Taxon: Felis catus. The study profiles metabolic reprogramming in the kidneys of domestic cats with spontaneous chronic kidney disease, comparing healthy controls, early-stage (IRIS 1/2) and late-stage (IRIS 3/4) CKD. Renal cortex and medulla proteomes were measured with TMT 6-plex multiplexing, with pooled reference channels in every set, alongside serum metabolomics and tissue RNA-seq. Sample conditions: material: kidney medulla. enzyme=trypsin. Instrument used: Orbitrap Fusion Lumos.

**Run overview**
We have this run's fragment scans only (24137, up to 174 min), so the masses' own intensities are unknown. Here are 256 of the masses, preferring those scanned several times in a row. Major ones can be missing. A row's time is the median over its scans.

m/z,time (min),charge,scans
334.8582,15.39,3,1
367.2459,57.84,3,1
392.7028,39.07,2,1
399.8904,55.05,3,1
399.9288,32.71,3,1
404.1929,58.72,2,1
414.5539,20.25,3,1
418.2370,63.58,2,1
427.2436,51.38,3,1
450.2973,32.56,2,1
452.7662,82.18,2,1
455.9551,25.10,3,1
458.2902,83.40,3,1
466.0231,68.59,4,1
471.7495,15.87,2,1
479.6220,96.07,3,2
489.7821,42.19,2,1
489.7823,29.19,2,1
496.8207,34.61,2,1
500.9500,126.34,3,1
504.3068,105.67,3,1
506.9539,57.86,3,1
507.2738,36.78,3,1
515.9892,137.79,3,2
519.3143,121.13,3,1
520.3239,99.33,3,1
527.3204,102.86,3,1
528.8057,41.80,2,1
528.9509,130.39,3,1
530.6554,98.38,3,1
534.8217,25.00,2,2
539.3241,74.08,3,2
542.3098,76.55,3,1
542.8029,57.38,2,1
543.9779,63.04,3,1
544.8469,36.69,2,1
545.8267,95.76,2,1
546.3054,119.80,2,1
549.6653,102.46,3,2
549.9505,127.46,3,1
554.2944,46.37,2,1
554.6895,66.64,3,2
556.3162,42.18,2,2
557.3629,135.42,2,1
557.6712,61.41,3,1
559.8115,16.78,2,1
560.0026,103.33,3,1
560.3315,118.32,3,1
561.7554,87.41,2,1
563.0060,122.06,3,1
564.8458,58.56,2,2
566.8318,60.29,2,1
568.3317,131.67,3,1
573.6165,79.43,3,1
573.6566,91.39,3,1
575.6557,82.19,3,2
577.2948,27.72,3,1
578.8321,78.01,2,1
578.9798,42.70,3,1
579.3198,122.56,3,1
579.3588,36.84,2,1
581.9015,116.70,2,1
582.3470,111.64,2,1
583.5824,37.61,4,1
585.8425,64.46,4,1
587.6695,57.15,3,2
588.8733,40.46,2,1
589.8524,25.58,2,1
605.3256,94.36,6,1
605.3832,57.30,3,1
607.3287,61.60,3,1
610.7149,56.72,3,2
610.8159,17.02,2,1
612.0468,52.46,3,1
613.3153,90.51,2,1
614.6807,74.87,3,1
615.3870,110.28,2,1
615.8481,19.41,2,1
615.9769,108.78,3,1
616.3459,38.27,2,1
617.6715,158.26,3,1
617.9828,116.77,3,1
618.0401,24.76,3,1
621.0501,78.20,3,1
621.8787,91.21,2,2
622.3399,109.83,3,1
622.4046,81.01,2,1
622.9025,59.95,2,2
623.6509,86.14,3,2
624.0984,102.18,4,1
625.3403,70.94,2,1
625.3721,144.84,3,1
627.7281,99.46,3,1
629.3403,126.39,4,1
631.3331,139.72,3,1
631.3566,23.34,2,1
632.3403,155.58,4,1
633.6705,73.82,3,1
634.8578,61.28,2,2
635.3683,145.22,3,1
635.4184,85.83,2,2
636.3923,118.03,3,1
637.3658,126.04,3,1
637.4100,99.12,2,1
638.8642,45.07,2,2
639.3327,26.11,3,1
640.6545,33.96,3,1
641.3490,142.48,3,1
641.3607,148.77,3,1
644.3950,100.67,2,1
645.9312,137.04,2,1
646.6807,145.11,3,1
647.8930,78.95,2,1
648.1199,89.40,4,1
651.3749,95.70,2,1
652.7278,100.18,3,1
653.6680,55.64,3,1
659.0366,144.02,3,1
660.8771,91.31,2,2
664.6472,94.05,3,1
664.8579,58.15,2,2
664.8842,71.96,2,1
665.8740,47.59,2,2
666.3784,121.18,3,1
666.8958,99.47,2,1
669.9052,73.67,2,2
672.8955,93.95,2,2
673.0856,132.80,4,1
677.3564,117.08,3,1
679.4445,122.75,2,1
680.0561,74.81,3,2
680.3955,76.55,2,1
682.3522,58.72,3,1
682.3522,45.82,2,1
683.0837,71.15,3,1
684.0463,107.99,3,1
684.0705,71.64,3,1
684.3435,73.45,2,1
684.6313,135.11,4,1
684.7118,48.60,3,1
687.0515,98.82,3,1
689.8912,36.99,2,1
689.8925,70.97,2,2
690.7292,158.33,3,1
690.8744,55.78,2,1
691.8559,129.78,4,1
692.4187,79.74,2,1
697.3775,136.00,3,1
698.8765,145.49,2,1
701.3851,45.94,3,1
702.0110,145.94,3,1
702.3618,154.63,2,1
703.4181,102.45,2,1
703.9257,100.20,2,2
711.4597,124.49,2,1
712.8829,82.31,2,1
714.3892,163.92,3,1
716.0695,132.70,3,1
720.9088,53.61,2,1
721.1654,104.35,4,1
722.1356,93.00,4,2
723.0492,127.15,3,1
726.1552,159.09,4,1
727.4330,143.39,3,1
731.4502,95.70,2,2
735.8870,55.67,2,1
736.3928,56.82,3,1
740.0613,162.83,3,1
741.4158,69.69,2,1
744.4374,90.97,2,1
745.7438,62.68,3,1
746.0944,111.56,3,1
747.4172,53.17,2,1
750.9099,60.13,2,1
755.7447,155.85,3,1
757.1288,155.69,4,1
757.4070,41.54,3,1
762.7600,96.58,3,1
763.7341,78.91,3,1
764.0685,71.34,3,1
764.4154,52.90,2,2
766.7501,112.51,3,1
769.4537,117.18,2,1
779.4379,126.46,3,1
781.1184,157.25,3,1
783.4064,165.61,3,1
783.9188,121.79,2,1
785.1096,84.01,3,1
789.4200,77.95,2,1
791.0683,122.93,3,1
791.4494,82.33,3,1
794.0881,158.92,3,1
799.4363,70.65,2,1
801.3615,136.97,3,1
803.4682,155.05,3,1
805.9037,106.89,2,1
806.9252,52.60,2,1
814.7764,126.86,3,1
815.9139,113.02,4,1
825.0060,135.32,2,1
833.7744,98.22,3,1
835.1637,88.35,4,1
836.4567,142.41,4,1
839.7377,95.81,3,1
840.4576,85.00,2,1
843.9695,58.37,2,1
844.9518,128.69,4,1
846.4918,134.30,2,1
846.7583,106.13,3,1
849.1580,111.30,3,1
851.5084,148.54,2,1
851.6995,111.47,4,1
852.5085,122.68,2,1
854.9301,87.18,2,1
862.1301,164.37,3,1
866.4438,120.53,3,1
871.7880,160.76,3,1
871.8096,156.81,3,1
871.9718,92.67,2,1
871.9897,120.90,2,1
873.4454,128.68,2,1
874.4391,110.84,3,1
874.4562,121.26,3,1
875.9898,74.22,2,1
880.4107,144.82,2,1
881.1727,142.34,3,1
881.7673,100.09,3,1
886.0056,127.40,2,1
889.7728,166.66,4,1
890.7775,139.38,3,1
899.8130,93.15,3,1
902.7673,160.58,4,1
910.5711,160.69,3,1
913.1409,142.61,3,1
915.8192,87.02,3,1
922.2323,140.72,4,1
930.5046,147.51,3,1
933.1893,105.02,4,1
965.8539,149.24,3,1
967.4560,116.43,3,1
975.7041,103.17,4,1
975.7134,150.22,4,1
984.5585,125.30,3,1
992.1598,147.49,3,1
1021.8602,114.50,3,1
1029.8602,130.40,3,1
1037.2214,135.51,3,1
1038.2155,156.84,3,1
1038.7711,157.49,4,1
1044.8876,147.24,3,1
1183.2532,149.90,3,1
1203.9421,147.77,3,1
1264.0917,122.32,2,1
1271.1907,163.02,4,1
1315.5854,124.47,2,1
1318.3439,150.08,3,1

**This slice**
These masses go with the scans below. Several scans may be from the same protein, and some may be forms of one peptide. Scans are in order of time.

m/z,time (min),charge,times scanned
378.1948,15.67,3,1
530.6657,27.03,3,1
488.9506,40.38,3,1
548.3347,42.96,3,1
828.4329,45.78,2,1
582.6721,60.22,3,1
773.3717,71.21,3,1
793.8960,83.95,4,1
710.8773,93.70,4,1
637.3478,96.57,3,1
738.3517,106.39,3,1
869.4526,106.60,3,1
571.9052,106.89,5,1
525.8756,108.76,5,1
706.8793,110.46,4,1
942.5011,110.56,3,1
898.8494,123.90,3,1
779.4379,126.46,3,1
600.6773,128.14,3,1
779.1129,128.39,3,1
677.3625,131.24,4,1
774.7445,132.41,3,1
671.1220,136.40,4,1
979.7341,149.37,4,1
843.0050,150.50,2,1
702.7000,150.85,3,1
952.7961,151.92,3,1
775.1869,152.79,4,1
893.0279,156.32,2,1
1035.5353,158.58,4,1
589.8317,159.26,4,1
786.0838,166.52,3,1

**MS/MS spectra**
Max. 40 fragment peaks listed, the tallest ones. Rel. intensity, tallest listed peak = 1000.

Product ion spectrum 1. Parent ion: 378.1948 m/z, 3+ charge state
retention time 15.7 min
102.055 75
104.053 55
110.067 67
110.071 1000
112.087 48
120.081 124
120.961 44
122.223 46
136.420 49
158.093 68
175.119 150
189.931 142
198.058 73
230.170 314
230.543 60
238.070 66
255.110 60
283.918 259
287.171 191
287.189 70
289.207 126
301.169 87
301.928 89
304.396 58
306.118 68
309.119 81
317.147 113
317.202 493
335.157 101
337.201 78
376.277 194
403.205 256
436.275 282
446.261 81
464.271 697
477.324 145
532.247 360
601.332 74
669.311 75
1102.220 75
Ranking: {"(tmt)-SFHENNR": "99%"}
From: Peptidase M14 domain-containing protein (CPB2, A0ABI7ZPC8)
Annotated peaks: 102.055 = Imm-E, 110.071 = Imm-H, 112.087 = Imm-R-NH3, 120.081 = Imm-F, 158.093 = y1-NH3, 175.119 = y1, 230.170 = cleaved tag, 289.207 = a1, 301.169 = b3++, 317.202 = b1, 335.157 = y5++, 403.205 = y3, 436.275 = a2, 446.261 = b2-H2O, 464.271 = b2, 532.247 = y4, 601.332 = b3, 669.311 = y5

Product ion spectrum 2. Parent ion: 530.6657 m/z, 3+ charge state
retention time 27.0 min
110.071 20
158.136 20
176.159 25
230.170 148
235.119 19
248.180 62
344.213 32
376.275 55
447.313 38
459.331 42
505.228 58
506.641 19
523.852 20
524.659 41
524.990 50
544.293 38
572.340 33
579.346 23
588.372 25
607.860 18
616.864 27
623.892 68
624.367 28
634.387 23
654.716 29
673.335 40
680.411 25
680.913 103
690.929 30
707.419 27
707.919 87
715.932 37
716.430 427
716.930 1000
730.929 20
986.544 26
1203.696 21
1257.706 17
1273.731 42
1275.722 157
Ranking: {"(tmt)-NAEELK(tmt)AK(tmt)": "99%"}
From: Apolipoprotein A-IV (APOA4, M3W955)
Annotated peaks: 230.170 = cleaved tag, 344.213 = b1, 376.275 = y1, 447.313 = y2, 459.331 = y4++, 523.852 = y5++, 524.659 = p-H2O+++, 524.990 = p-NH3+++, 544.293 = b3, 572.340 = b6++, 588.372 = y6++, 607.860 = b7++, 623.892 = y7++, 673.335 = b4

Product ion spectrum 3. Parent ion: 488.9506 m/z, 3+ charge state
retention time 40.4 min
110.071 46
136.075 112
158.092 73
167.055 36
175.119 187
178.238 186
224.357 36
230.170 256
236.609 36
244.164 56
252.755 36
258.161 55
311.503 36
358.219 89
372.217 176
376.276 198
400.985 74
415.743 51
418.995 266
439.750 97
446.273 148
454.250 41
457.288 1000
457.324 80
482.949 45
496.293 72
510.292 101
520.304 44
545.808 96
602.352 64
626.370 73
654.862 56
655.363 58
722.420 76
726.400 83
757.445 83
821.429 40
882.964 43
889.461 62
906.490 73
Ranking: {"(tmt)-REVEYIALSR": "99%"}
From: VWFA domain-containing protein (VWA8, A0ABI7Y807)
Annotated peaks: 136.075 = Imm-Y, 158.092 = y1-NH3, 175.119 = y1, 230.170 = cleaved tag, 258.161 = b2++, 372.217 = b4++, 446.273 = y4, 482.949 = p-H2O+++, 510.292 = b6++, 545.808 = b7++, 602.352 = b8++, 722.420 = y6, 726.400 = b4-NH3, 889.461 = b5-NH3, 906.490 = b5

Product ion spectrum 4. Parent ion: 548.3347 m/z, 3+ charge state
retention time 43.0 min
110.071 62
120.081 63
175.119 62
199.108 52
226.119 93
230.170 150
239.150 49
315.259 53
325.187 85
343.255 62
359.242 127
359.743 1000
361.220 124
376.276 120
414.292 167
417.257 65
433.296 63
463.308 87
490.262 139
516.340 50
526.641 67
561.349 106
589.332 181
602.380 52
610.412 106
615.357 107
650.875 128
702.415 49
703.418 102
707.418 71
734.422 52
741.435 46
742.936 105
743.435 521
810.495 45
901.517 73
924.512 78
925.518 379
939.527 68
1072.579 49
Ranking: {"(tmt)-LAPVAEDVRSK(tmt)": "99%"}
From: Apolipoprotein A-IV (APOA4, M3W955)
Annotated peaks: 230.170 = cleaved tag, 315.259 = a1, 343.255 = b1, 359.743 = y4++, 376.276 = y1, 414.292 = b2, 417.257 = y5++, 463.308 = y2, 602.380 = y3-NH3, 610.412 = b4, 615.357 = y9++, 650.875 = y10++, 810.495 = b6, 925.518 = b7

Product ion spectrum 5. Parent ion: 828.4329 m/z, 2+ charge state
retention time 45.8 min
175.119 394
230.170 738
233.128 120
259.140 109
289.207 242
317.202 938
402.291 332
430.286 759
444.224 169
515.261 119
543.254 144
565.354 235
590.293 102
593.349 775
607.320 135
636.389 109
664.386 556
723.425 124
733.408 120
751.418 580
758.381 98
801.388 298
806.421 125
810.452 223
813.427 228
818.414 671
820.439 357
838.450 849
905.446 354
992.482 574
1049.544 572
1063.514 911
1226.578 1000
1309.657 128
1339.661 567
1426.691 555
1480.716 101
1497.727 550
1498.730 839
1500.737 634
Ranking: {"(tmt)-SLYASSPGGPYATR": "99%"}
From: Vimentin (VIM, A0ABI7YXG4)
Annotated peaks: 175.119 = y1, 230.170 = cleaved tag, 259.140 = y2-NH3, 289.207 = a1, 317.202 = b1, 402.291 = a2, 430.286 = b2, 444.224 = y9-H2O++, 543.254 = int(PGGPYA), 565.354 = a3, 590.293 = y5-NH3, 593.349 = b3, 607.320 = y5, 636.389 = a4, 664.386 = b4, 723.425 = a5, 733.408 = b5-H2O, 751.418 = b5, 801.388 = y8-NH3, 810.452 = a6, 818.414 = y8, 820.439 = b6-H2O, 838.450 = b6, 905.446 = y9, 992.482 = y10, 1049.544 = b9, 1063.514 = y11, 1226.578 = y12, 1309.657 = b11, 1339.661 = y13

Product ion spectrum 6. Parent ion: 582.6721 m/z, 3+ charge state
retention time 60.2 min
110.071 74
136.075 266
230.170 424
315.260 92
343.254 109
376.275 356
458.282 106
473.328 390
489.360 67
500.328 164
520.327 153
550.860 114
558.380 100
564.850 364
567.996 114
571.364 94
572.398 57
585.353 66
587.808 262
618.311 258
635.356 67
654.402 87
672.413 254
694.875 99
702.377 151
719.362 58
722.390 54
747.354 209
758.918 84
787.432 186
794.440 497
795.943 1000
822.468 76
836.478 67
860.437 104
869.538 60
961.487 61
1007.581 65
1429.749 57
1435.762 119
Ranking: {"(tmt)-IC(cam)DEITGRVPK(tmt)": "99%"}
From: Glycerol-3-phosphate dehydrogenase [NAD(+)] (GPD1L, A0ABI7WYZ4)
Annotated peaks: 230.170 = cleaved tag, 315.260 = a1, 343.254 = b1, 376.275 = y1, 473.328 = y2, 500.328 = y7++, 564.850 = y8++, 572.398 = y3, 587.808 = b8++, 618.311 = b3, 702.377 = y10++, 719.362 = a4, 747.354 = b4, 860.437 = b5, 869.538 = y6-NH3, 961.487 = b6

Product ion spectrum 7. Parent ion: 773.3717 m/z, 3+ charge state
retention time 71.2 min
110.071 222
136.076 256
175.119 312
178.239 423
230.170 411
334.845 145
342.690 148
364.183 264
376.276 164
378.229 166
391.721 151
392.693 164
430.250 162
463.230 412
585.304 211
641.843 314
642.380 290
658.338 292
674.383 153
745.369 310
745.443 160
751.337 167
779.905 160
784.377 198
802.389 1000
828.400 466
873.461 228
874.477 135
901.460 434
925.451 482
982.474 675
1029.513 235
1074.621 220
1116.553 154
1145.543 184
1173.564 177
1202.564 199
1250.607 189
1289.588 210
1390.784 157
Ranking: {"(tmt)-AENNSGVGASGYGPPGPTWDR": "99%"}
From: RNA helicase (DHX9, A0ABI7WE28)
Annotated peaks: 136.076 = Imm-Y, 175.119 = y1, 230.170 = cleaved tag, 430.250 = b2, 463.230 = y8++, 658.338 = b4, 745.369 = b5, 784.377 = b6-H2O, 802.389 = b6, 828.400 = y7, 873.461 = a7, 901.460 = b7, 925.451 = y8, 982.474 = y9, 1029.513 = b9, 1116.553 = b10, 1145.543 = y10, 1173.564 = b11, 1202.564 = y11, 1289.588 = y12

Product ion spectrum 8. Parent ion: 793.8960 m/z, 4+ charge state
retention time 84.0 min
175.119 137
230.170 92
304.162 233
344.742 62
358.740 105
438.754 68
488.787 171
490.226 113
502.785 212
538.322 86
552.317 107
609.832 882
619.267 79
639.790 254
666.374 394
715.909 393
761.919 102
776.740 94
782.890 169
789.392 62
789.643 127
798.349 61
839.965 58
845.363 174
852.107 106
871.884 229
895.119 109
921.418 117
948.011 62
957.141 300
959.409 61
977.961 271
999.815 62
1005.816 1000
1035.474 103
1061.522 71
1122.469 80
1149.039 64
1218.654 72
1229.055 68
Ranking: {"(tmt)-K(tmt)EC(cam)QVDLVFTTDRYNPEEGEER": "99%"}
From: Retinoic acid receptor responder 1 (RARRES1, A0ABI7WX26)
Annotated peaks: 175.119 = y1, 230.170 = cleaved tag, 304.162 = y2, 358.740 = b2++, 438.754 = b3++, 490.226 = y4, 502.785 = b4++, 552.317 = b5++, 609.832 = b6++, 619.267 = y5, 639.790 = y10++, 666.374 = b7++, 715.909 = b8++, 776.740 = b15+++, 789.392 = p-H2O++++, 789.643 = p-NH3++++, 798.349 = y13++, 839.965 = b10++, 845.363 = y7, 852.107 = b17+++, 871.884 = y14++, 895.119 = b18+++, 921.418 = y15++, 948.011 = b12++, 957.141 = b20+++, 959.409 = y8, 977.961 = y16++, 1035.474 = y17++, 1122.469 = y9, 1149.039 = y19++, 1218.654 = b6, 1229.055 = y20++

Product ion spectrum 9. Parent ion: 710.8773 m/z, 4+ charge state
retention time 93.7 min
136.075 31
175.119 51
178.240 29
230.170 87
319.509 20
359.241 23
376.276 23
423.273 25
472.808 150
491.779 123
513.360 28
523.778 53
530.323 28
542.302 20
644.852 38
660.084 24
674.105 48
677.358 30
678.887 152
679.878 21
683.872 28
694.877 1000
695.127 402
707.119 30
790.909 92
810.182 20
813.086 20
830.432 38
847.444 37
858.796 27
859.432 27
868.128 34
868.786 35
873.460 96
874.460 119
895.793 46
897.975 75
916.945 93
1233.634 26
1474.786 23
Ranking: {"(tmt)-LGLM(ox)RDDTIYENDDVK(tmt)EAIR": "99%"}
From: Cytochrome b-c1 complex subunit 7 (UQCRB, A0ABI7YQP3)
Annotated peaks: 136.075 = Imm-Y, 175.119 = y1, 230.170 = cleaved tag, 359.241 = y3, 423.273 = y5++, 472.808 = y6++, 513.360 = b3, 523.778 = b7++, 530.323 = y7++, 644.852 = y9++, 694.877 = p-CH4SO++++, 695.127 = p-CH4SO++++ 13C, 790.909 = y11++, 847.444 = y12++, 897.975 = y13++

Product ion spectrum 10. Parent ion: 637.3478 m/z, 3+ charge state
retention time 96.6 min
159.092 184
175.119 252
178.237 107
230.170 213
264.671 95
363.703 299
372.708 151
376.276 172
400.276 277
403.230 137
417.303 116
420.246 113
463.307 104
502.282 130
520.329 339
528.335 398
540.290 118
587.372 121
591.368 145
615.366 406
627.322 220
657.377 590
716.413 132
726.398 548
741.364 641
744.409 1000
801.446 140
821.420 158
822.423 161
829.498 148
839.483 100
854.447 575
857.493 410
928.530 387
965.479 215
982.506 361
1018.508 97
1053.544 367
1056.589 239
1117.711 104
Ranking: {"(tmt)-GLQESLAQLNSHLDR": "99%"}
From: Apolipoprotein A-IV (APOA4, M3W955)
Annotated peaks: 175.119 = y1, 230.170 = cleaved tag, 400.276 = b2, 403.230 = y3, 528.335 = b3, 540.290 = y4, 627.322 = y5, 657.377 = b4, 716.413 = a5, 726.398 = b5-H2O, 741.364 = y6, 744.409 = b5, 829.498 = a6, 839.483 = b6-H2O, 854.447 = y7, 857.493 = b6, 928.530 = b7, 965.479 = y8-NH3, 982.506 = y8, 1053.544 = y9, 1056.589 = b8

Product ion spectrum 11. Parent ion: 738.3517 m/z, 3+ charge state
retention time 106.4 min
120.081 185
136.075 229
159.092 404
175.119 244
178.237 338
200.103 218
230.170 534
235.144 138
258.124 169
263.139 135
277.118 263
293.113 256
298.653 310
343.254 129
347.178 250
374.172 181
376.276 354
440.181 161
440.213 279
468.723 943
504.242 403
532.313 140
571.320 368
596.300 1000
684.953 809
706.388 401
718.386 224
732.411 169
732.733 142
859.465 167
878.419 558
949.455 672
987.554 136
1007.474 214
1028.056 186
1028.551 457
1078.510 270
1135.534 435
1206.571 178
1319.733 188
Ranking: {"(tmt)-HGGDPADGAAWAC(cam)FPLGER": "99%"}
From: CAF17 C-terminal domain-containing protein (IBA57, A0ABI7ZZ04)
Annotated peaks: 120.081 = Imm-F, 159.092 = Imm-W, 175.119 = y1, 200.103 = int(GAA), 230.170 = cleaved tag, 258.124 = int(AW), 298.653 = b4++, 347.178 = b5++, 440.213 = b7++, 468.723 = b8++, 504.242 = b9++, 571.320 = y5, 596.300 = b4, 718.386 = y6, 878.419 = y7, 949.455 = y8, 1007.474 = b9, 1078.510 = b10, 1135.534 = y9, 1206.571 = y10

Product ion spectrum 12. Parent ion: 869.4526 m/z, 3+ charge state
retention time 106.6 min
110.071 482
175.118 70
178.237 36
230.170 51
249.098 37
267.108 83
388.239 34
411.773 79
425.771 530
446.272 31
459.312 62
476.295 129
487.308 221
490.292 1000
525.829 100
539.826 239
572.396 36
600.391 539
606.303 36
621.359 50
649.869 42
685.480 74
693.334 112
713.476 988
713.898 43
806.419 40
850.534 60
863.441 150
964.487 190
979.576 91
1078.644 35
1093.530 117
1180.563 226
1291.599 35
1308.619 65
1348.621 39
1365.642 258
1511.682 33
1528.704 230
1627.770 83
Ranking: {"(tmt)-TGVLLHEVYGQSETGISC(cam)GTLR": "99%"}
From: medium-chain acyl-CoA ligase (ACSM1, A0ABI7Z394)
Annotated peaks: 110.071 = Imm-H, 175.118 = y1, 230.170 = cleaved tag, 249.098 = int(HE-H2O), 267.108 = int(HE), 388.239 = b2, 425.771 = b6++, 446.272 = y4, 459.312 = a3, 487.308 = b3, 490.292 = b7++, 539.826 = b8++, 572.396 = a4, 600.391 = b4, 606.303 = y5, 621.359 = b9++, 649.869 = b10++, 685.480 = a5, 693.334 = y6, 713.476 = b5, 713.898 = b11++, 806.419 = y7, 850.534 = b6, 863.441 = y8, 964.487 = y9, 979.576 = b7, 1078.644 = b8, 1093.530 = y10, 1180.563 = y11, 1291.599 = y12-NH3, 1308.619 = y12, 1348.621 = y13-NH3, 1365.642 = y13, 1511.682 = y14-NH3, 1528.704 = y14, 1627.770 = y15

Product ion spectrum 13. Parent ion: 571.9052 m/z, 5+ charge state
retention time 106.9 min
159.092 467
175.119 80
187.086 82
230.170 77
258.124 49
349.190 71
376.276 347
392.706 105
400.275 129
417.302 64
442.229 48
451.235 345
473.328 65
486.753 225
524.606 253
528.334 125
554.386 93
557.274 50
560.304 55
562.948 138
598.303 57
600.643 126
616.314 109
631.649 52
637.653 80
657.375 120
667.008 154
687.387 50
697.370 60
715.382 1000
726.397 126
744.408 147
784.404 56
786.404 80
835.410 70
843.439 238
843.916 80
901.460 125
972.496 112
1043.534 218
Against scan 10, the neutral mass is about 945.47 Da heavier. Shared peaks include scan 10's b2, b3, b4, b5 and y1.
Ranking: {"(tmt)-GLQESLAQLN(deam)SHLDRQVEEFRR": "80%"}
From: Apolipoprotein A-IV (APOA4, M3W955), if the peptide is right
Annotated peaks: 175.119 = y1, 230.170 = cleaved tag, 400.275 = b2, 524.606 = y12+++, 528.334 = b3, 560.304 = y8++, 562.948 = y13+++, 600.643 = y14+++, 657.375 = b4, 667.008 = y16+++, 726.397 = b5-H2O, 744.408 = b5, 786.404 = y12++, 835.410 = y13-NH3++, 843.916 = y13++

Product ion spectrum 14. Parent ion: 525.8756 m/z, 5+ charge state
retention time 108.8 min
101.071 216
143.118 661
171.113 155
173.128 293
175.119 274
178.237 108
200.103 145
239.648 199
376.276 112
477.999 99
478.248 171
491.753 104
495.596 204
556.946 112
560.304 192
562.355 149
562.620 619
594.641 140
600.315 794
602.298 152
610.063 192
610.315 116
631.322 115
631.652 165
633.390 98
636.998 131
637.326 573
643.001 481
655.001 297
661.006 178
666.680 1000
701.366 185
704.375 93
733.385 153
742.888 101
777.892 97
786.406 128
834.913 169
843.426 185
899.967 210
Ranking: {"GLQESLAQLNSHLDRQVEEFRR": "99%"}
From: Apolipoprotein A-IV (APOA4, M3W955)
Annotated peaks: 101.071 = Imm-Q, 143.118 = a2, 171.113 = b2, 175.119 = y1, 200.103 = int(AQ), 239.648 = y3++, 495.596 = y11+++, 560.304 = y8++, 562.620 = y13+++, 600.315 = y14+++, 610.315 = b6-H2O, 643.001 = y15+++, 666.680 = y16+++, 704.375 = y17+++, 733.385 = y18+++, 742.888 = y11++, 777.892 = y12-NH3++, 786.406 = y12++, 834.913 = y13-NH3++, 843.426 = y13++, 899.967 = y14++

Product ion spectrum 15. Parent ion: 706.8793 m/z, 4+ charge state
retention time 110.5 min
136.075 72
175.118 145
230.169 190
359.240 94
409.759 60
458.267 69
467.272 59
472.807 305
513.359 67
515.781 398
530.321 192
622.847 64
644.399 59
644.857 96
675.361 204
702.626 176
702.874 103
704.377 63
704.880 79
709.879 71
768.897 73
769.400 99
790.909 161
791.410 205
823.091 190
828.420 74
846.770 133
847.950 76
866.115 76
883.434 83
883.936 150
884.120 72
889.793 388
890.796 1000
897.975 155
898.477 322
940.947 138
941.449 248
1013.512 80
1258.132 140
Compared with scan 9, this peptide measures about 15.99 Da lighter. The peaks in common include scan 9's b3, y1, y3, y6++, y7++, y9++, y11++ and y13++. Moved by the same mass, divided by the ion's charge: that scan's b7++ to 515.781.
Ranking: {"(tmt)-LGLMRDDTIYENDDVK(tmt)EAIR": "99%"}
From: Cytochrome b-c1 complex subunit 7 (UQCRB, A0ABI7YQP3)
Annotated peaks: 136.075 = Imm-Y, 175.118 = y1, 230.169 = cleaved tag, 359.240 = y3, 458.267 = b6++, 472.807 = y6++, 513.359 = b3, 515.781 = b7++, 530.321 = y7++, 622.847 = b9++, 644.399 = b4, 644.857 = y9++, 702.626 = p-NH3++++, 702.874 = p-NH3++++ 13C, 704.377 = b10++, 704.880 = b10++ 13C, 768.897 = b11++, 769.400 = b11++ 13C, 790.909 = y11++, 791.410 = y11++ 13C, 883.434 = b13++, 883.936 = b13++ 13C, 897.975 = y13++, 898.477 = y13++ 13C, 940.947 = b14++, 941.449 = b14++ 13C

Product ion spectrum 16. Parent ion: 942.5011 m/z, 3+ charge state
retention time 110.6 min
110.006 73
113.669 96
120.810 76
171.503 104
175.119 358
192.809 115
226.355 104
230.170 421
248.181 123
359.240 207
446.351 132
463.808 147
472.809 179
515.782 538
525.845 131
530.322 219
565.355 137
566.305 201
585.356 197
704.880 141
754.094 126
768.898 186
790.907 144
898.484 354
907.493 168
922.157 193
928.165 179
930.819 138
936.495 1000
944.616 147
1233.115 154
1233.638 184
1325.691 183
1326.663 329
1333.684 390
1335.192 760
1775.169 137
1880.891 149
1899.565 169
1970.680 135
Ranking: {"(tmt)-LGLMRDDTIYENDDVK(tmt)EAIR at M+1": "90%"}
From: Cytochrome b-c1 complex subunit 7 (UQCRB, A0ABI7YQP3)
Annotated peaks: 175.119 = y1, 230.170 = cleaved tag, 359.240 = y3, 463.808 = y6-H2O++, 472.809 = y6++, 515.782 = b7++, 530.322 = y7++, 566.305 = b8++, 768.898 = b11++, 790.907 = y11++, 936.495 = p-NH3+++, 944.616 = y6, 1233.115 = y19-NH3++, 1233.638 = b17++, 1325.691 = b19++, 1880.891 = b14

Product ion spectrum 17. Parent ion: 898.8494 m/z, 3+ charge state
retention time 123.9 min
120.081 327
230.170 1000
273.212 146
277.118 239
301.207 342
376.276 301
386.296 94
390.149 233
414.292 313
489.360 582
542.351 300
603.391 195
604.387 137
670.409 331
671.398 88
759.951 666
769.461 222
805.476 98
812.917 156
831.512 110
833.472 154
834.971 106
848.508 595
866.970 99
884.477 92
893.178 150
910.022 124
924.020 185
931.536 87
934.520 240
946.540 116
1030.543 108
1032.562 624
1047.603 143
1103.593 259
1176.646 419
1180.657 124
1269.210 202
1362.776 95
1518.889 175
Ranking: {"(tmt)-ALQQYTLEPSEK(tmt)PFDLK(tmt)": "99%"}
From: Coatomer subunit gamma (COPG1, A0ABI7WWD7)
Annotated peaks: 120.081 = Imm-F, 230.170 = cleaved tag, 273.212 = a1, 301.207 = b1, 376.276 = y1, 386.296 = a2, 414.292 = b2, 489.360 = y2, 542.351 = b3, 603.391 = y6++, 604.387 = y3, 670.409 = b4, 671.398 = int(PSEK(tmt)), 759.951 = y9++, 805.476 = a5, 833.472 = b5, 848.508 = y5, 893.178 = p-NH3+++, 924.020 = b12++, 931.536 = y12++, 934.520 = b6, 1047.603 = b7, 1103.593 = b15++, 1176.646 = b8, 1518.889 = y9

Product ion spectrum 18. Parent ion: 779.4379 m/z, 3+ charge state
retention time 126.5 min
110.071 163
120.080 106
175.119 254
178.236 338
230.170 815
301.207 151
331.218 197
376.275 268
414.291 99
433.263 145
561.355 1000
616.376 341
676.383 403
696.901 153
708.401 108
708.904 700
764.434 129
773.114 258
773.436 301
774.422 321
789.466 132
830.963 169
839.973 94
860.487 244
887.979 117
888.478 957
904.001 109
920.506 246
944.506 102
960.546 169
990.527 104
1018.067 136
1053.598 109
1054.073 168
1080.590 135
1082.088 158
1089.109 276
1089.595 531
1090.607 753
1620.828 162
Ranking: {"(tmt)-TIEELEK(tmt)DMLN(deam)GQK(tmt)": "99%"}
From: Glycerol-3-phosphate dehydrogenase [NAD(+)] (GPD1L, A0ABI7WYZ4)
Annotated peaks: 230.170 = cleaved tag, 331.218 = b1, 376.275 = y1, 561.355 = y3, 676.383 = y4, 696.901 = y8++, 708.904 = b8++, 773.436 = p-H2O+++, 774.422 = b9++, 789.466 = y5, 830.963 = b10++, 888.478 = b11++, 920.506 = y6, 944.506 = b6

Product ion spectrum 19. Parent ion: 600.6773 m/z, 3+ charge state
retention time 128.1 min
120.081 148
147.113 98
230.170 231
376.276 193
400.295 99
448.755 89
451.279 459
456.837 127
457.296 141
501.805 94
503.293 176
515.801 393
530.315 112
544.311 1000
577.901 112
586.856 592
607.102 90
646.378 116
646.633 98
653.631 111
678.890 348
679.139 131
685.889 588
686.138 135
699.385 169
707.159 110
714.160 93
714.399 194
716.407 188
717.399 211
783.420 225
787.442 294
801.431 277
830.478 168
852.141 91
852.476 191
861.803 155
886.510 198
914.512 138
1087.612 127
Ranking: {"(tmt)-NIQESIVANVVSAAR": "99%"}
From: PDZ domain-containing protein (SYNPO2, A0ABI7XM53)
Annotated peaks: 230.170 = cleaved tag, 457.296 = b2, 503.293 = y5, 699.385 = y7-NH3, 714.399 = b4, 716.407 = y7, 783.420 = b5-H2O, 787.442 = y8, 801.431 = b5, 886.510 = y9, 914.512 = b6

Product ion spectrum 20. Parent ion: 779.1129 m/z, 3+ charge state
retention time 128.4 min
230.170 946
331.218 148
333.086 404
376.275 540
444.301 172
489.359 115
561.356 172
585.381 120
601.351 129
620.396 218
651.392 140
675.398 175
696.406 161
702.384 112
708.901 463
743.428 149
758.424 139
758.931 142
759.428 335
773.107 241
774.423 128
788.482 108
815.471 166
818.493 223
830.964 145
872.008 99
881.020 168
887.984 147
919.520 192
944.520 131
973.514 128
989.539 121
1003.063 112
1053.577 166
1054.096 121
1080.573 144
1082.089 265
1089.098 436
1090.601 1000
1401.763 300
Compared with scan 18, this peptide measures about 0.97 Da lighter. The peaks in common include scan 18's b1, b6, b8++, b9++, b10++, y1 and y3. Moved by the same mass, divided by the ion's charge: scan 18's b11++ to 887.984, y4 to 675.398, y5 to 788.482, y6 to 919.520, y8++ to 696.406.
Ranking: {"(tmt)-TIEELEK(tmt)DMLNGQK(tmt)": "99%"}
From: Glycerol-3-phosphate dehydrogenase [NAD(+)] (GPD1L, A0ABI7WYZ4)
Annotated peaks: 230.170 = cleaved tag, 331.218 = b1, 376.275 = y1, 444.301 = b2, 561.356 = y3, 651.392 = b7++, 675.398 = y4, 696.406 = y8++, 702.384 = b4, 708.901 = b8++, 773.107 = p-H2O+++, 774.423 = b9++, 788.482 = y5, 815.471 = b5, 830.964 = b10++, 887.984 = b11++, 919.520 = y6, 944.520 = b6, 1003.063 = y13++

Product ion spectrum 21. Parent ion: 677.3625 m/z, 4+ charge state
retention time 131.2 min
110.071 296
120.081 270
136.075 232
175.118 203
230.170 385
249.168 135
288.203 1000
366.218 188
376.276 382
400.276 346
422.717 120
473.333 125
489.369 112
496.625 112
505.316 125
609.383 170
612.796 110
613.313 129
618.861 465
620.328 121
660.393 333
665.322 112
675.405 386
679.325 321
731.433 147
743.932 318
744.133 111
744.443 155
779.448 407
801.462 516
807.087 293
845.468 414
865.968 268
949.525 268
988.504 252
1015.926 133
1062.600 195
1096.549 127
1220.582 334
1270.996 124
Ranking: {"(tmt)-LGPYAGGMEDHLSFLEK(tmt)DLR": "99%"}
From: Apolipoprotein A-IV (APOA4, M3W955)
Annotated peaks: 110.071 = Imm-H, 120.081 = Imm-F, 136.075 = Imm-Y, 175.118 = y1, 230.170 = cleaved tag, 288.203 = y2, 400.276 = b2, 618.861 = y8++, 660.393 = b4, 675.405 = y9++, 679.325 = b11++, 731.433 = b5, 743.932 = y10++, 807.087 = b18+++, 845.468 = b7, 865.968 = y12++, 988.504 = y15++, 1096.549 = y17-H2O++, 1220.582 = b10

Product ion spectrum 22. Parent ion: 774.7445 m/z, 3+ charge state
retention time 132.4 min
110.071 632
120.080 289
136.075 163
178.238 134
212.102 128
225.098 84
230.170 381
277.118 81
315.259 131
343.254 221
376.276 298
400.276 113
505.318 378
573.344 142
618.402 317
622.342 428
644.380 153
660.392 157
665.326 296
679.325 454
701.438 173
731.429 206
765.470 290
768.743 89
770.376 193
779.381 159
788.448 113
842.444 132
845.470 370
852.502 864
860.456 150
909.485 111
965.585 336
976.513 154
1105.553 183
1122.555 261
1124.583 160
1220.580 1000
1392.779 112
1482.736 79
Against scan 21, the neutral mass is about 384.21 Da lighter. The peaks in common include that scan's b2, b4, b5, b7, b10 and b11++.
Ranking: {"(tmt)-LGPYAGGMEDHLSFLEK(tmt)": "99%"}
From: Apolipoprotein A-IV (APOA4, M3W955)
Annotated peaks: 110.071 = Imm-H, 120.080 = Imm-F, 136.075 = Imm-Y, 230.170 = cleaved tag, 315.259 = a1, 343.254 = b1, 376.276 = y1, 400.276 = b2, 505.318 = y2, 618.402 = y3, 660.392 = b4, 679.325 = b11++, 731.429 = b5, 765.470 = y4, 768.743 = p-H2O+++, 770.376 = b13-H2O++, 779.381 = b13++, 788.448 = b6, 845.470 = b7, 852.502 = y5, 965.585 = y6, 976.513 = b8, 1105.553 = b9, 1220.580 = b10

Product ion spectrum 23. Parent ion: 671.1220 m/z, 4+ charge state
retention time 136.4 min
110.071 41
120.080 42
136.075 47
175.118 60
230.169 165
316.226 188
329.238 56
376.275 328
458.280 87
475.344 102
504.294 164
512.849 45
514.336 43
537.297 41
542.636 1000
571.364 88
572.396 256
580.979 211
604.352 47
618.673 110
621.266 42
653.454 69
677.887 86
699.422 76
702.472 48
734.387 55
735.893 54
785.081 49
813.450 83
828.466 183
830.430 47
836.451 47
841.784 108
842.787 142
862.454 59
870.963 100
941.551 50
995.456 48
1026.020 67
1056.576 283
Ranking: {"(tmt)-VELQELN(deam)DRFANYIDK(tmt)VR": "99%"}
From: Vimentin (VIM, A0ABI7YXG4)
Annotated peaks: 120.080 = Imm-F, 136.075 = Imm-Y, 175.118 = y1, 230.169 = cleaved tag, 316.226 = y3++, 329.238 = b1, 458.280 = b2, 504.294 = y10+++, 542.636 = y11+++, 571.364 = b3, 580.979 = y12+++, 604.352 = y8++, 618.673 = y13+++, 677.887 = y9++, 699.422 = b4, 785.081 = y17+++, 813.450 = y11++, 828.466 = b5, 830.430 = b12++, 836.451 = b17+++, 862.454 = y12-NH3++, 870.963 = y12++, 941.551 = b6, 1026.020 = b15++, 1056.576 = b7

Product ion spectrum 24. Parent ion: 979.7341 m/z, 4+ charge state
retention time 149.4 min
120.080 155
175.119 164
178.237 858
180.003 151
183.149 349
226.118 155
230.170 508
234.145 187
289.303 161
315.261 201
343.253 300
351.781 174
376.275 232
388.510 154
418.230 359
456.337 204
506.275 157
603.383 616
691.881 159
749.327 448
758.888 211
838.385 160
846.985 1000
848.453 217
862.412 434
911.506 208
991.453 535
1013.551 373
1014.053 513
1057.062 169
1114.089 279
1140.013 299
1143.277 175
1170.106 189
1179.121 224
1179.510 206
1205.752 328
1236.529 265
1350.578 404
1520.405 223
Ranking: {"(tmt)-NMNC(cam)IEMGGNPLENSGFEPGAFDGLK(tmt)LNYLR": "90%"}
From: Biglycan (ATP2B3, A0ABI7VSF1)
Annotated peaks: 120.080 = Imm-F, 175.119 = y1, 226.118 = int(PGA), 230.170 = cleaved tag, 603.383 = y8++, 749.327 = b4, 846.985 = y13++, 862.412 = b5, 911.506 = y14++, 991.453 = b6, 1013.551 = y16++, 1014.053 = y16++ 13C, 1057.062 = y17++, 1114.089 = y18++, 1170.106 = y19-NH3++, 1179.510 = b8, 1205.752 = y8, 1236.529 = b9, 1350.578 = b10

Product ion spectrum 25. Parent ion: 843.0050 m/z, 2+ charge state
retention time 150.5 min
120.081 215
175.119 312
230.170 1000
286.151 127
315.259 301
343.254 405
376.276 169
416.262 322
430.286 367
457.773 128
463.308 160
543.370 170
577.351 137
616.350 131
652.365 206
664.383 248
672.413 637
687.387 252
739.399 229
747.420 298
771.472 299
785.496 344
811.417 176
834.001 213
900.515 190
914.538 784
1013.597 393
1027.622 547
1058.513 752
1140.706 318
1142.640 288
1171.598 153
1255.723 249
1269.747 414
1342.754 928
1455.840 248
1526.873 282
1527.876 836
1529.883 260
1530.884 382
Ranking: {"(tmt)-LSLEIELLELQR": "99%"}
From: Sushi domain-containing protein (A0ABI7W889)
Annotated peaks: 175.119 = y1, 230.170 = cleaved tag, 286.151 = y2-NH3, 315.259 = a1, 343.254 = b1, 416.262 = y3, 430.286 = b2, 543.370 = b3, 672.413 = b4, 771.472 = y6, 785.496 = b5, 834.001 = p-H2O++, 900.515 = y7, 914.538 = b6, 1013.597 = y8, 1027.622 = b7, 1140.706 = b8, 1142.640 = y9, 1255.723 = y10, 1269.747 = b9, 1342.754 = y11
Likely interfering peptide: (tmt)-FFQSFGDLSSADAIM(ox)SNSK(tmt), charge 3, m/z 842.76; its peaks: 376.276 = y1, 463.308 = y2, 577.351 = y3, 652.365 = b3, 664.383 = y4, 739.399 = b4, 811.417 = y5, 1058.513 = b7, 1171.598 = b8

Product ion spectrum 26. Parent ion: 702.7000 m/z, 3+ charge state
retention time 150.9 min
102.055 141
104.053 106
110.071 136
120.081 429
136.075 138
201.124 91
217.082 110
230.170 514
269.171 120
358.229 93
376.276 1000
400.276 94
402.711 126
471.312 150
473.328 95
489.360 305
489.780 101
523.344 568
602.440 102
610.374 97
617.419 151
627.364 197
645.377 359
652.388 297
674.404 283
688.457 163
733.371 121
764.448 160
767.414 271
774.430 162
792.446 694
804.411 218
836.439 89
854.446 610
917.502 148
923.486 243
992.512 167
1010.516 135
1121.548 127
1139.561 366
Ranking: {"(tmt)-QISSFMSEISDEFK(tmt)": "99%"}
From: Coatomer subunit gamma (COPG1, A0ABI7WWD7)
Annotated peaks: 102.055 = Imm-E, 104.053 = Imm-M, 120.081 = Imm-F, 201.124 = int(IS), 217.082 = int(SE), 230.170 = cleaved tag, 358.229 = b1, 376.276 = y1, 471.312 = b2, 523.344 = y2, 627.364 = b4-H2O, 645.377 = b4, 652.388 = y3, 764.448 = a5, 767.414 = y4, 774.430 = b5-H2O, 792.446 = b5, 836.439 = y5-H2O, 854.446 = y5, 923.486 = b6, 992.512 = b7-H2O, 1010.516 = b7, 1121.548 = b8-H2O, 1139.561 = b8

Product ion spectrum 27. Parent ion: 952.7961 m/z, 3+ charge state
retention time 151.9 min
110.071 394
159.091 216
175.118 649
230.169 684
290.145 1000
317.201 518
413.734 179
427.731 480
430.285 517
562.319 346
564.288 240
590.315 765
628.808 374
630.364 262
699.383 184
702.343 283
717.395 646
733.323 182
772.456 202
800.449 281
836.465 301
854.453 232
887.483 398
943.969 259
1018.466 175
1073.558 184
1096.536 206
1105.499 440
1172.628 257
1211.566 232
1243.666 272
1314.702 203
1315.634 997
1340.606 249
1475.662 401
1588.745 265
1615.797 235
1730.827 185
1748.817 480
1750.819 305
Ranking: {"(tmt)-ETGLSHLC(cam)EFIEDC(cam)EFTVLATR": "90%"}
From: Coatomer subunit gamma (COPG1, A0ABI7WWD7)
Annotated peaks: 110.071 = Imm-H, 175.118 = y1, 230.169 = cleaved tag, 427.731 = b6++, 564.288 = b8++, 628.808 = b9++, 630.364 = b4, 699.383 = b5-H2O, 702.343 = b10++, 717.395 = b5, 854.453 = b6, 1096.536 = y9, 1105.499 = y18-NH3++, 1211.566 = y10, 1340.606 = y11

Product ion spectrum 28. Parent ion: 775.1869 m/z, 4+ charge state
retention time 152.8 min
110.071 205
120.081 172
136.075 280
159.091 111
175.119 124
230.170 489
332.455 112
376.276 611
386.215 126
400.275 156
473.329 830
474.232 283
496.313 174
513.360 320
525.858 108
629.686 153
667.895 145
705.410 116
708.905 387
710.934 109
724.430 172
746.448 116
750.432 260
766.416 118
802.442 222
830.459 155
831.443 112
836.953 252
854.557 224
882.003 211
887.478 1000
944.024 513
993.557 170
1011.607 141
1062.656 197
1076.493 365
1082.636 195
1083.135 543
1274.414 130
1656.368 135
Ranking: {"(tmt)-LVEGILHAPEAGWGNLVYVVNYPK(tmt) at M+1": "90%"}
From: TAR DNA-binding protein 43 (TARDBP, A0ABI8AKF2)
Annotated peaks: 110.071 = Imm-H, 136.075 = Imm-Y, 159.091 = Imm-W, 230.170 = cleaved tag, 376.276 = y1, 473.329 = y2, 474.232 = int(VNYP), 496.313 = b7++, 708.905 = b12++, 750.432 = y4, 830.459 = b14++, 854.557 = b6, 887.478 = b15++, 944.024 = b16++, 993.557 = b17++, 1062.656 = b8

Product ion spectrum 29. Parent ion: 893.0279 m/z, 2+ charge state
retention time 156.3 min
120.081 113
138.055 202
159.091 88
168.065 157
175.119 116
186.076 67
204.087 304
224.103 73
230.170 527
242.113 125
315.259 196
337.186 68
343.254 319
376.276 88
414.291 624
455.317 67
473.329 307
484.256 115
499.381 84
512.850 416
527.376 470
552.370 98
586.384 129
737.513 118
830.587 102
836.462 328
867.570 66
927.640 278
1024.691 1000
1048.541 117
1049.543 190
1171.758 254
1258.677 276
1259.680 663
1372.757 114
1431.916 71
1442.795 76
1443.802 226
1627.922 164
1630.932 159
Ranking: {"(tmt)-IALPLPN(deam)FSSLNLR": "75%"}
From: Vimentin (VIM, A0ABI7YXG4), if the peptide is right
Annotated peaks: 120.081 = Imm-F, 175.119 = y1, 230.170 = cleaved tag, 315.259 = a1, 343.254 = b1, 414.291 = b2, 499.381 = a3, 527.376 = b3, 737.513 = b5, 836.462 = y7, 1048.541 = y9, 1258.677 = y11, 1442.795 = y13

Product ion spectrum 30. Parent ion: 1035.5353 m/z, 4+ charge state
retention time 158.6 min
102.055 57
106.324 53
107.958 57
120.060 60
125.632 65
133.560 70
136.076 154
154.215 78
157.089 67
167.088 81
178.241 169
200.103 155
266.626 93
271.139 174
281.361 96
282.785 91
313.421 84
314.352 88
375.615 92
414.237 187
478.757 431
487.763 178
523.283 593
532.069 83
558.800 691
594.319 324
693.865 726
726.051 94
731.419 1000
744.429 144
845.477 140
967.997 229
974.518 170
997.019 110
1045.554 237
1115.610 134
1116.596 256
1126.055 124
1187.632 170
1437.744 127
Ranking: {"(tmt)-ALC(cam)GLTEAAAQAAYLVGISDPNSQAGHQGLVDPIQFAR": "90%"}
From: Talin 2 (TLN2, A0ABI7ZL41)
Annotated peaks: 102.055 = Imm-E, 136.076 = Imm-Y, 271.139 = int(AAQ), 731.419 = y6, 744.429 = b5, 845.477 = b6, 967.997 = y18++, 974.518 = b7, 1045.554 = b8, 1115.610 = y10, 1116.596 = b9, 1187.632 = b10, 1437.744 = y13

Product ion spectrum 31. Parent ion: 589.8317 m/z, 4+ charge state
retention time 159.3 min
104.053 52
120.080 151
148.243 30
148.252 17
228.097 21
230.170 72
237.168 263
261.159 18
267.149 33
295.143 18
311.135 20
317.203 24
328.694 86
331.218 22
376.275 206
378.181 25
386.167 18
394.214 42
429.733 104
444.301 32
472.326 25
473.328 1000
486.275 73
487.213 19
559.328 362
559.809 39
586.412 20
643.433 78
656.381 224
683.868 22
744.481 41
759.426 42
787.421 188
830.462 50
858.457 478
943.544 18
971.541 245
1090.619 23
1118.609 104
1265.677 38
Ranking: {"(tmt)-TLDPMAIFFTSGTTGLPK(tmt) at M+1": "99%"}
From: medium-chain acyl-CoA ligase (ACSM1, A0ABI7Z394)
Annotated peaks: 104.053 = Imm-M, 120.080 = Imm-F, 230.170 = cleaved tag, 237.168 = y2++, 261.159 = int(IF), 267.149 = int(FF-CO), 295.143 = int(FF), 331.218 = b1, 376.275 = y1, 444.301 = b2, 473.328 = y2, 559.328 = b3, 586.412 = y3, 643.433 = y4, 656.381 = b4, 744.481 = y5, 759.426 = a5, 787.421 = b5, 830.462 = a6, 858.457 = b6, 943.544 = a7, 971.541 = b7, 1090.619 = a8, 1118.609 = b8, 1265.677 = b9

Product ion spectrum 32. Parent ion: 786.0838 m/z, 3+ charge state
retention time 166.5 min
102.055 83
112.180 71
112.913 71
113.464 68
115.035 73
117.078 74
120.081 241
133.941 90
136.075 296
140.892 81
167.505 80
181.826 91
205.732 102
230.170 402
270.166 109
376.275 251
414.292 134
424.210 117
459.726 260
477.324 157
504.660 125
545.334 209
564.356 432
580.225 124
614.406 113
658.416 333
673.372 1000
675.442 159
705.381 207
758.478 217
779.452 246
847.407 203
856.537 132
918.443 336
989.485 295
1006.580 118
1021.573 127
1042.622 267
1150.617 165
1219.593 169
Ranking: {"(tmt)-EDMLEAAFTLAEEISTK(tmt)": "90%"}
From: Enoyl-CoA hydratase 1 (ECH1, A0ABI8AAK7)
Annotated peaks: 102.055 = Imm-E, 120.081 = Imm-F, 230.170 = cleaved tag, 376.275 = y1, 477.324 = y2, 564.356 = y3, 847.407 = b5, 918.443 = b6, 989.485 = b7, 1219.593 = b9-H2O

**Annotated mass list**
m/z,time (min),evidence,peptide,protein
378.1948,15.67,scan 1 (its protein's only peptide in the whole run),(tmt)-SFHENNR,CPB2 (rests on one peptide)
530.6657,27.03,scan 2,(tmt)-NAEELK(tmt)AK(tmt),APOA4
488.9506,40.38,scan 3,(tmt)-REVEYIALSR,VWA8
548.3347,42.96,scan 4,(tmt)-LAPVAEDVRSK(tmt),APOA4
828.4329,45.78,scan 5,(tmt)-SLYASSPGGPYATR,VIM
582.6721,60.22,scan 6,(tmt)-IC(cam)DEITGRVPK(tmt),GPD1L
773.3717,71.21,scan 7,(tmt)-AENNSGVGASGYGPPGPTWDR,DHX9
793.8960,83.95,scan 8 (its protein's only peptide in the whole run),(tmt)-K(tmt)EC(cam)QVDLVFTTDRYNPEEGEER,RARRES1 (rests on one peptide)
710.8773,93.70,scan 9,(tmt)-LGLM(ox)RDDTIYENDDVK(tmt)EAIR,UQCRB
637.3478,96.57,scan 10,(tmt)-GLQESLAQLNSHLDR,APOA4
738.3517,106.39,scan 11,(tmt)-HGGDPADGAAWAC(cam)FPLGER,IBA57
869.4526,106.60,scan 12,(tmt)-TGVLLHEVYGQSETGISC(cam)GTLR,ACSM1
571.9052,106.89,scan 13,(tmt)-GLQESLAQLN(deam)SHLDRQVEEFRR (uncertain),"APOA4, if the peptide is right"
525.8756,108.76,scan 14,GLQESLAQLNSHLDRQVEEFRR,APOA4
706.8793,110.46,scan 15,(tmt)-LGLMRDDTIYENDDVK(tmt)EAIR,UQCRB
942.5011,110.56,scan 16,(tmt)-LGLMRDDTIYENDDVK(tmt)EAIR at M+1,UQCRB
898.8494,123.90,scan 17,(tmt)-ALQQYTLEPSEK(tmt)PFDLK(tmt),COPG1
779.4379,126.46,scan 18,(tmt)-TIEELEK(tmt)DMLN(deam)GQK(tmt),GPD1L
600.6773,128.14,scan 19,(tmt)-NIQESIVANVVSAAR,SYNPO2
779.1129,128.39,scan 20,(tmt)-TIEELEK(tmt)DMLNGQK(tmt),GPD1L
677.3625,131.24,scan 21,(tmt)-LGPYAGGMEDHLSFLEK(tmt)DLR,APOA4
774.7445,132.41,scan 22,(tmt)-LGPYAGGMEDHLSFLEK(tmt),APOA4
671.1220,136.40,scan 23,(tmt)-VELQELN(deam)DRFANYIDK(tmt)VR,VIM
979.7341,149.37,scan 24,(tmt)-NMNC(cam)IEMGGNPLENSGFEPGAFDGLK(tmt)LNYLR,ATP2B3
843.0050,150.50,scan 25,(tmt)-LSLEIELLELQR,Sushi domain-containing protein (A0ABI7W889)
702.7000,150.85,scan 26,(tmt)-QISSFMSEISDEFK(tmt),COPG1
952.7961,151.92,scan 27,(tmt)-ETGLSHLC(cam)EFIEDC(cam)EFTVLATR,COPG1
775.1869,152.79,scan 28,(tmt)-LVEGILHAPEAGWGNLVYVVNYPK(tmt) at M+1,TARDBP
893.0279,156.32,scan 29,(tmt)-IALPLPN(deam)FSSLNLR (uncertain),"VIM, if the peptide is right"
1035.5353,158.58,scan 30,(tmt)-ALC(cam)GLTEAAAQAAYLVGISDPNSQAGHQGLVDPIQFAR,TLN2
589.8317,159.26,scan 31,(tmt)-TLDPMAIFFTSGTTGLPK(tmt) at M+1,ACSM1
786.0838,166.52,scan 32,(tmt)-EDMLEAAFTLAEEISTK(tmt),ECH1

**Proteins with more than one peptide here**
- Scans 2, 4, 10, 14, 21 and 22: 6 peptides of Apolipoprotein A-IV (APOA4, M3W955). These scans cover residues 248-255, 267-277, 284-305 and 329-348 of its 382 residues. Scan 13 may belong here too.
- Scans 5 and 23: 2 peptides of Vimentin (VIM, A0ABI7YXG4). These scans cover residues 51-64 and 105-122 of its 466 residues. Scan 29 may belong here too.
- Scans 6, 18 and 20: 2 peptides of Glycerol-3-phosphate dehydrogenase [NAD(+)] (GPD1L, A0ABI7WYZ4). These scans cover residues 103-113 and 285-298 of its 351 residues.
- Scans 12 and 31: 2 peptides of medium-chain acyl-CoA ligase (ACSM1, A0ABI7Z394). These scans cover residues 217-234 and 359-380 of its 577 residues.
- Scans 17, 26 and 27: 3 peptides of Coatomer subunit gamma (COPG1, A0ABI7WWD7). These scans cover residues 363-376, 433-454 and 561-577 of its 874 residues.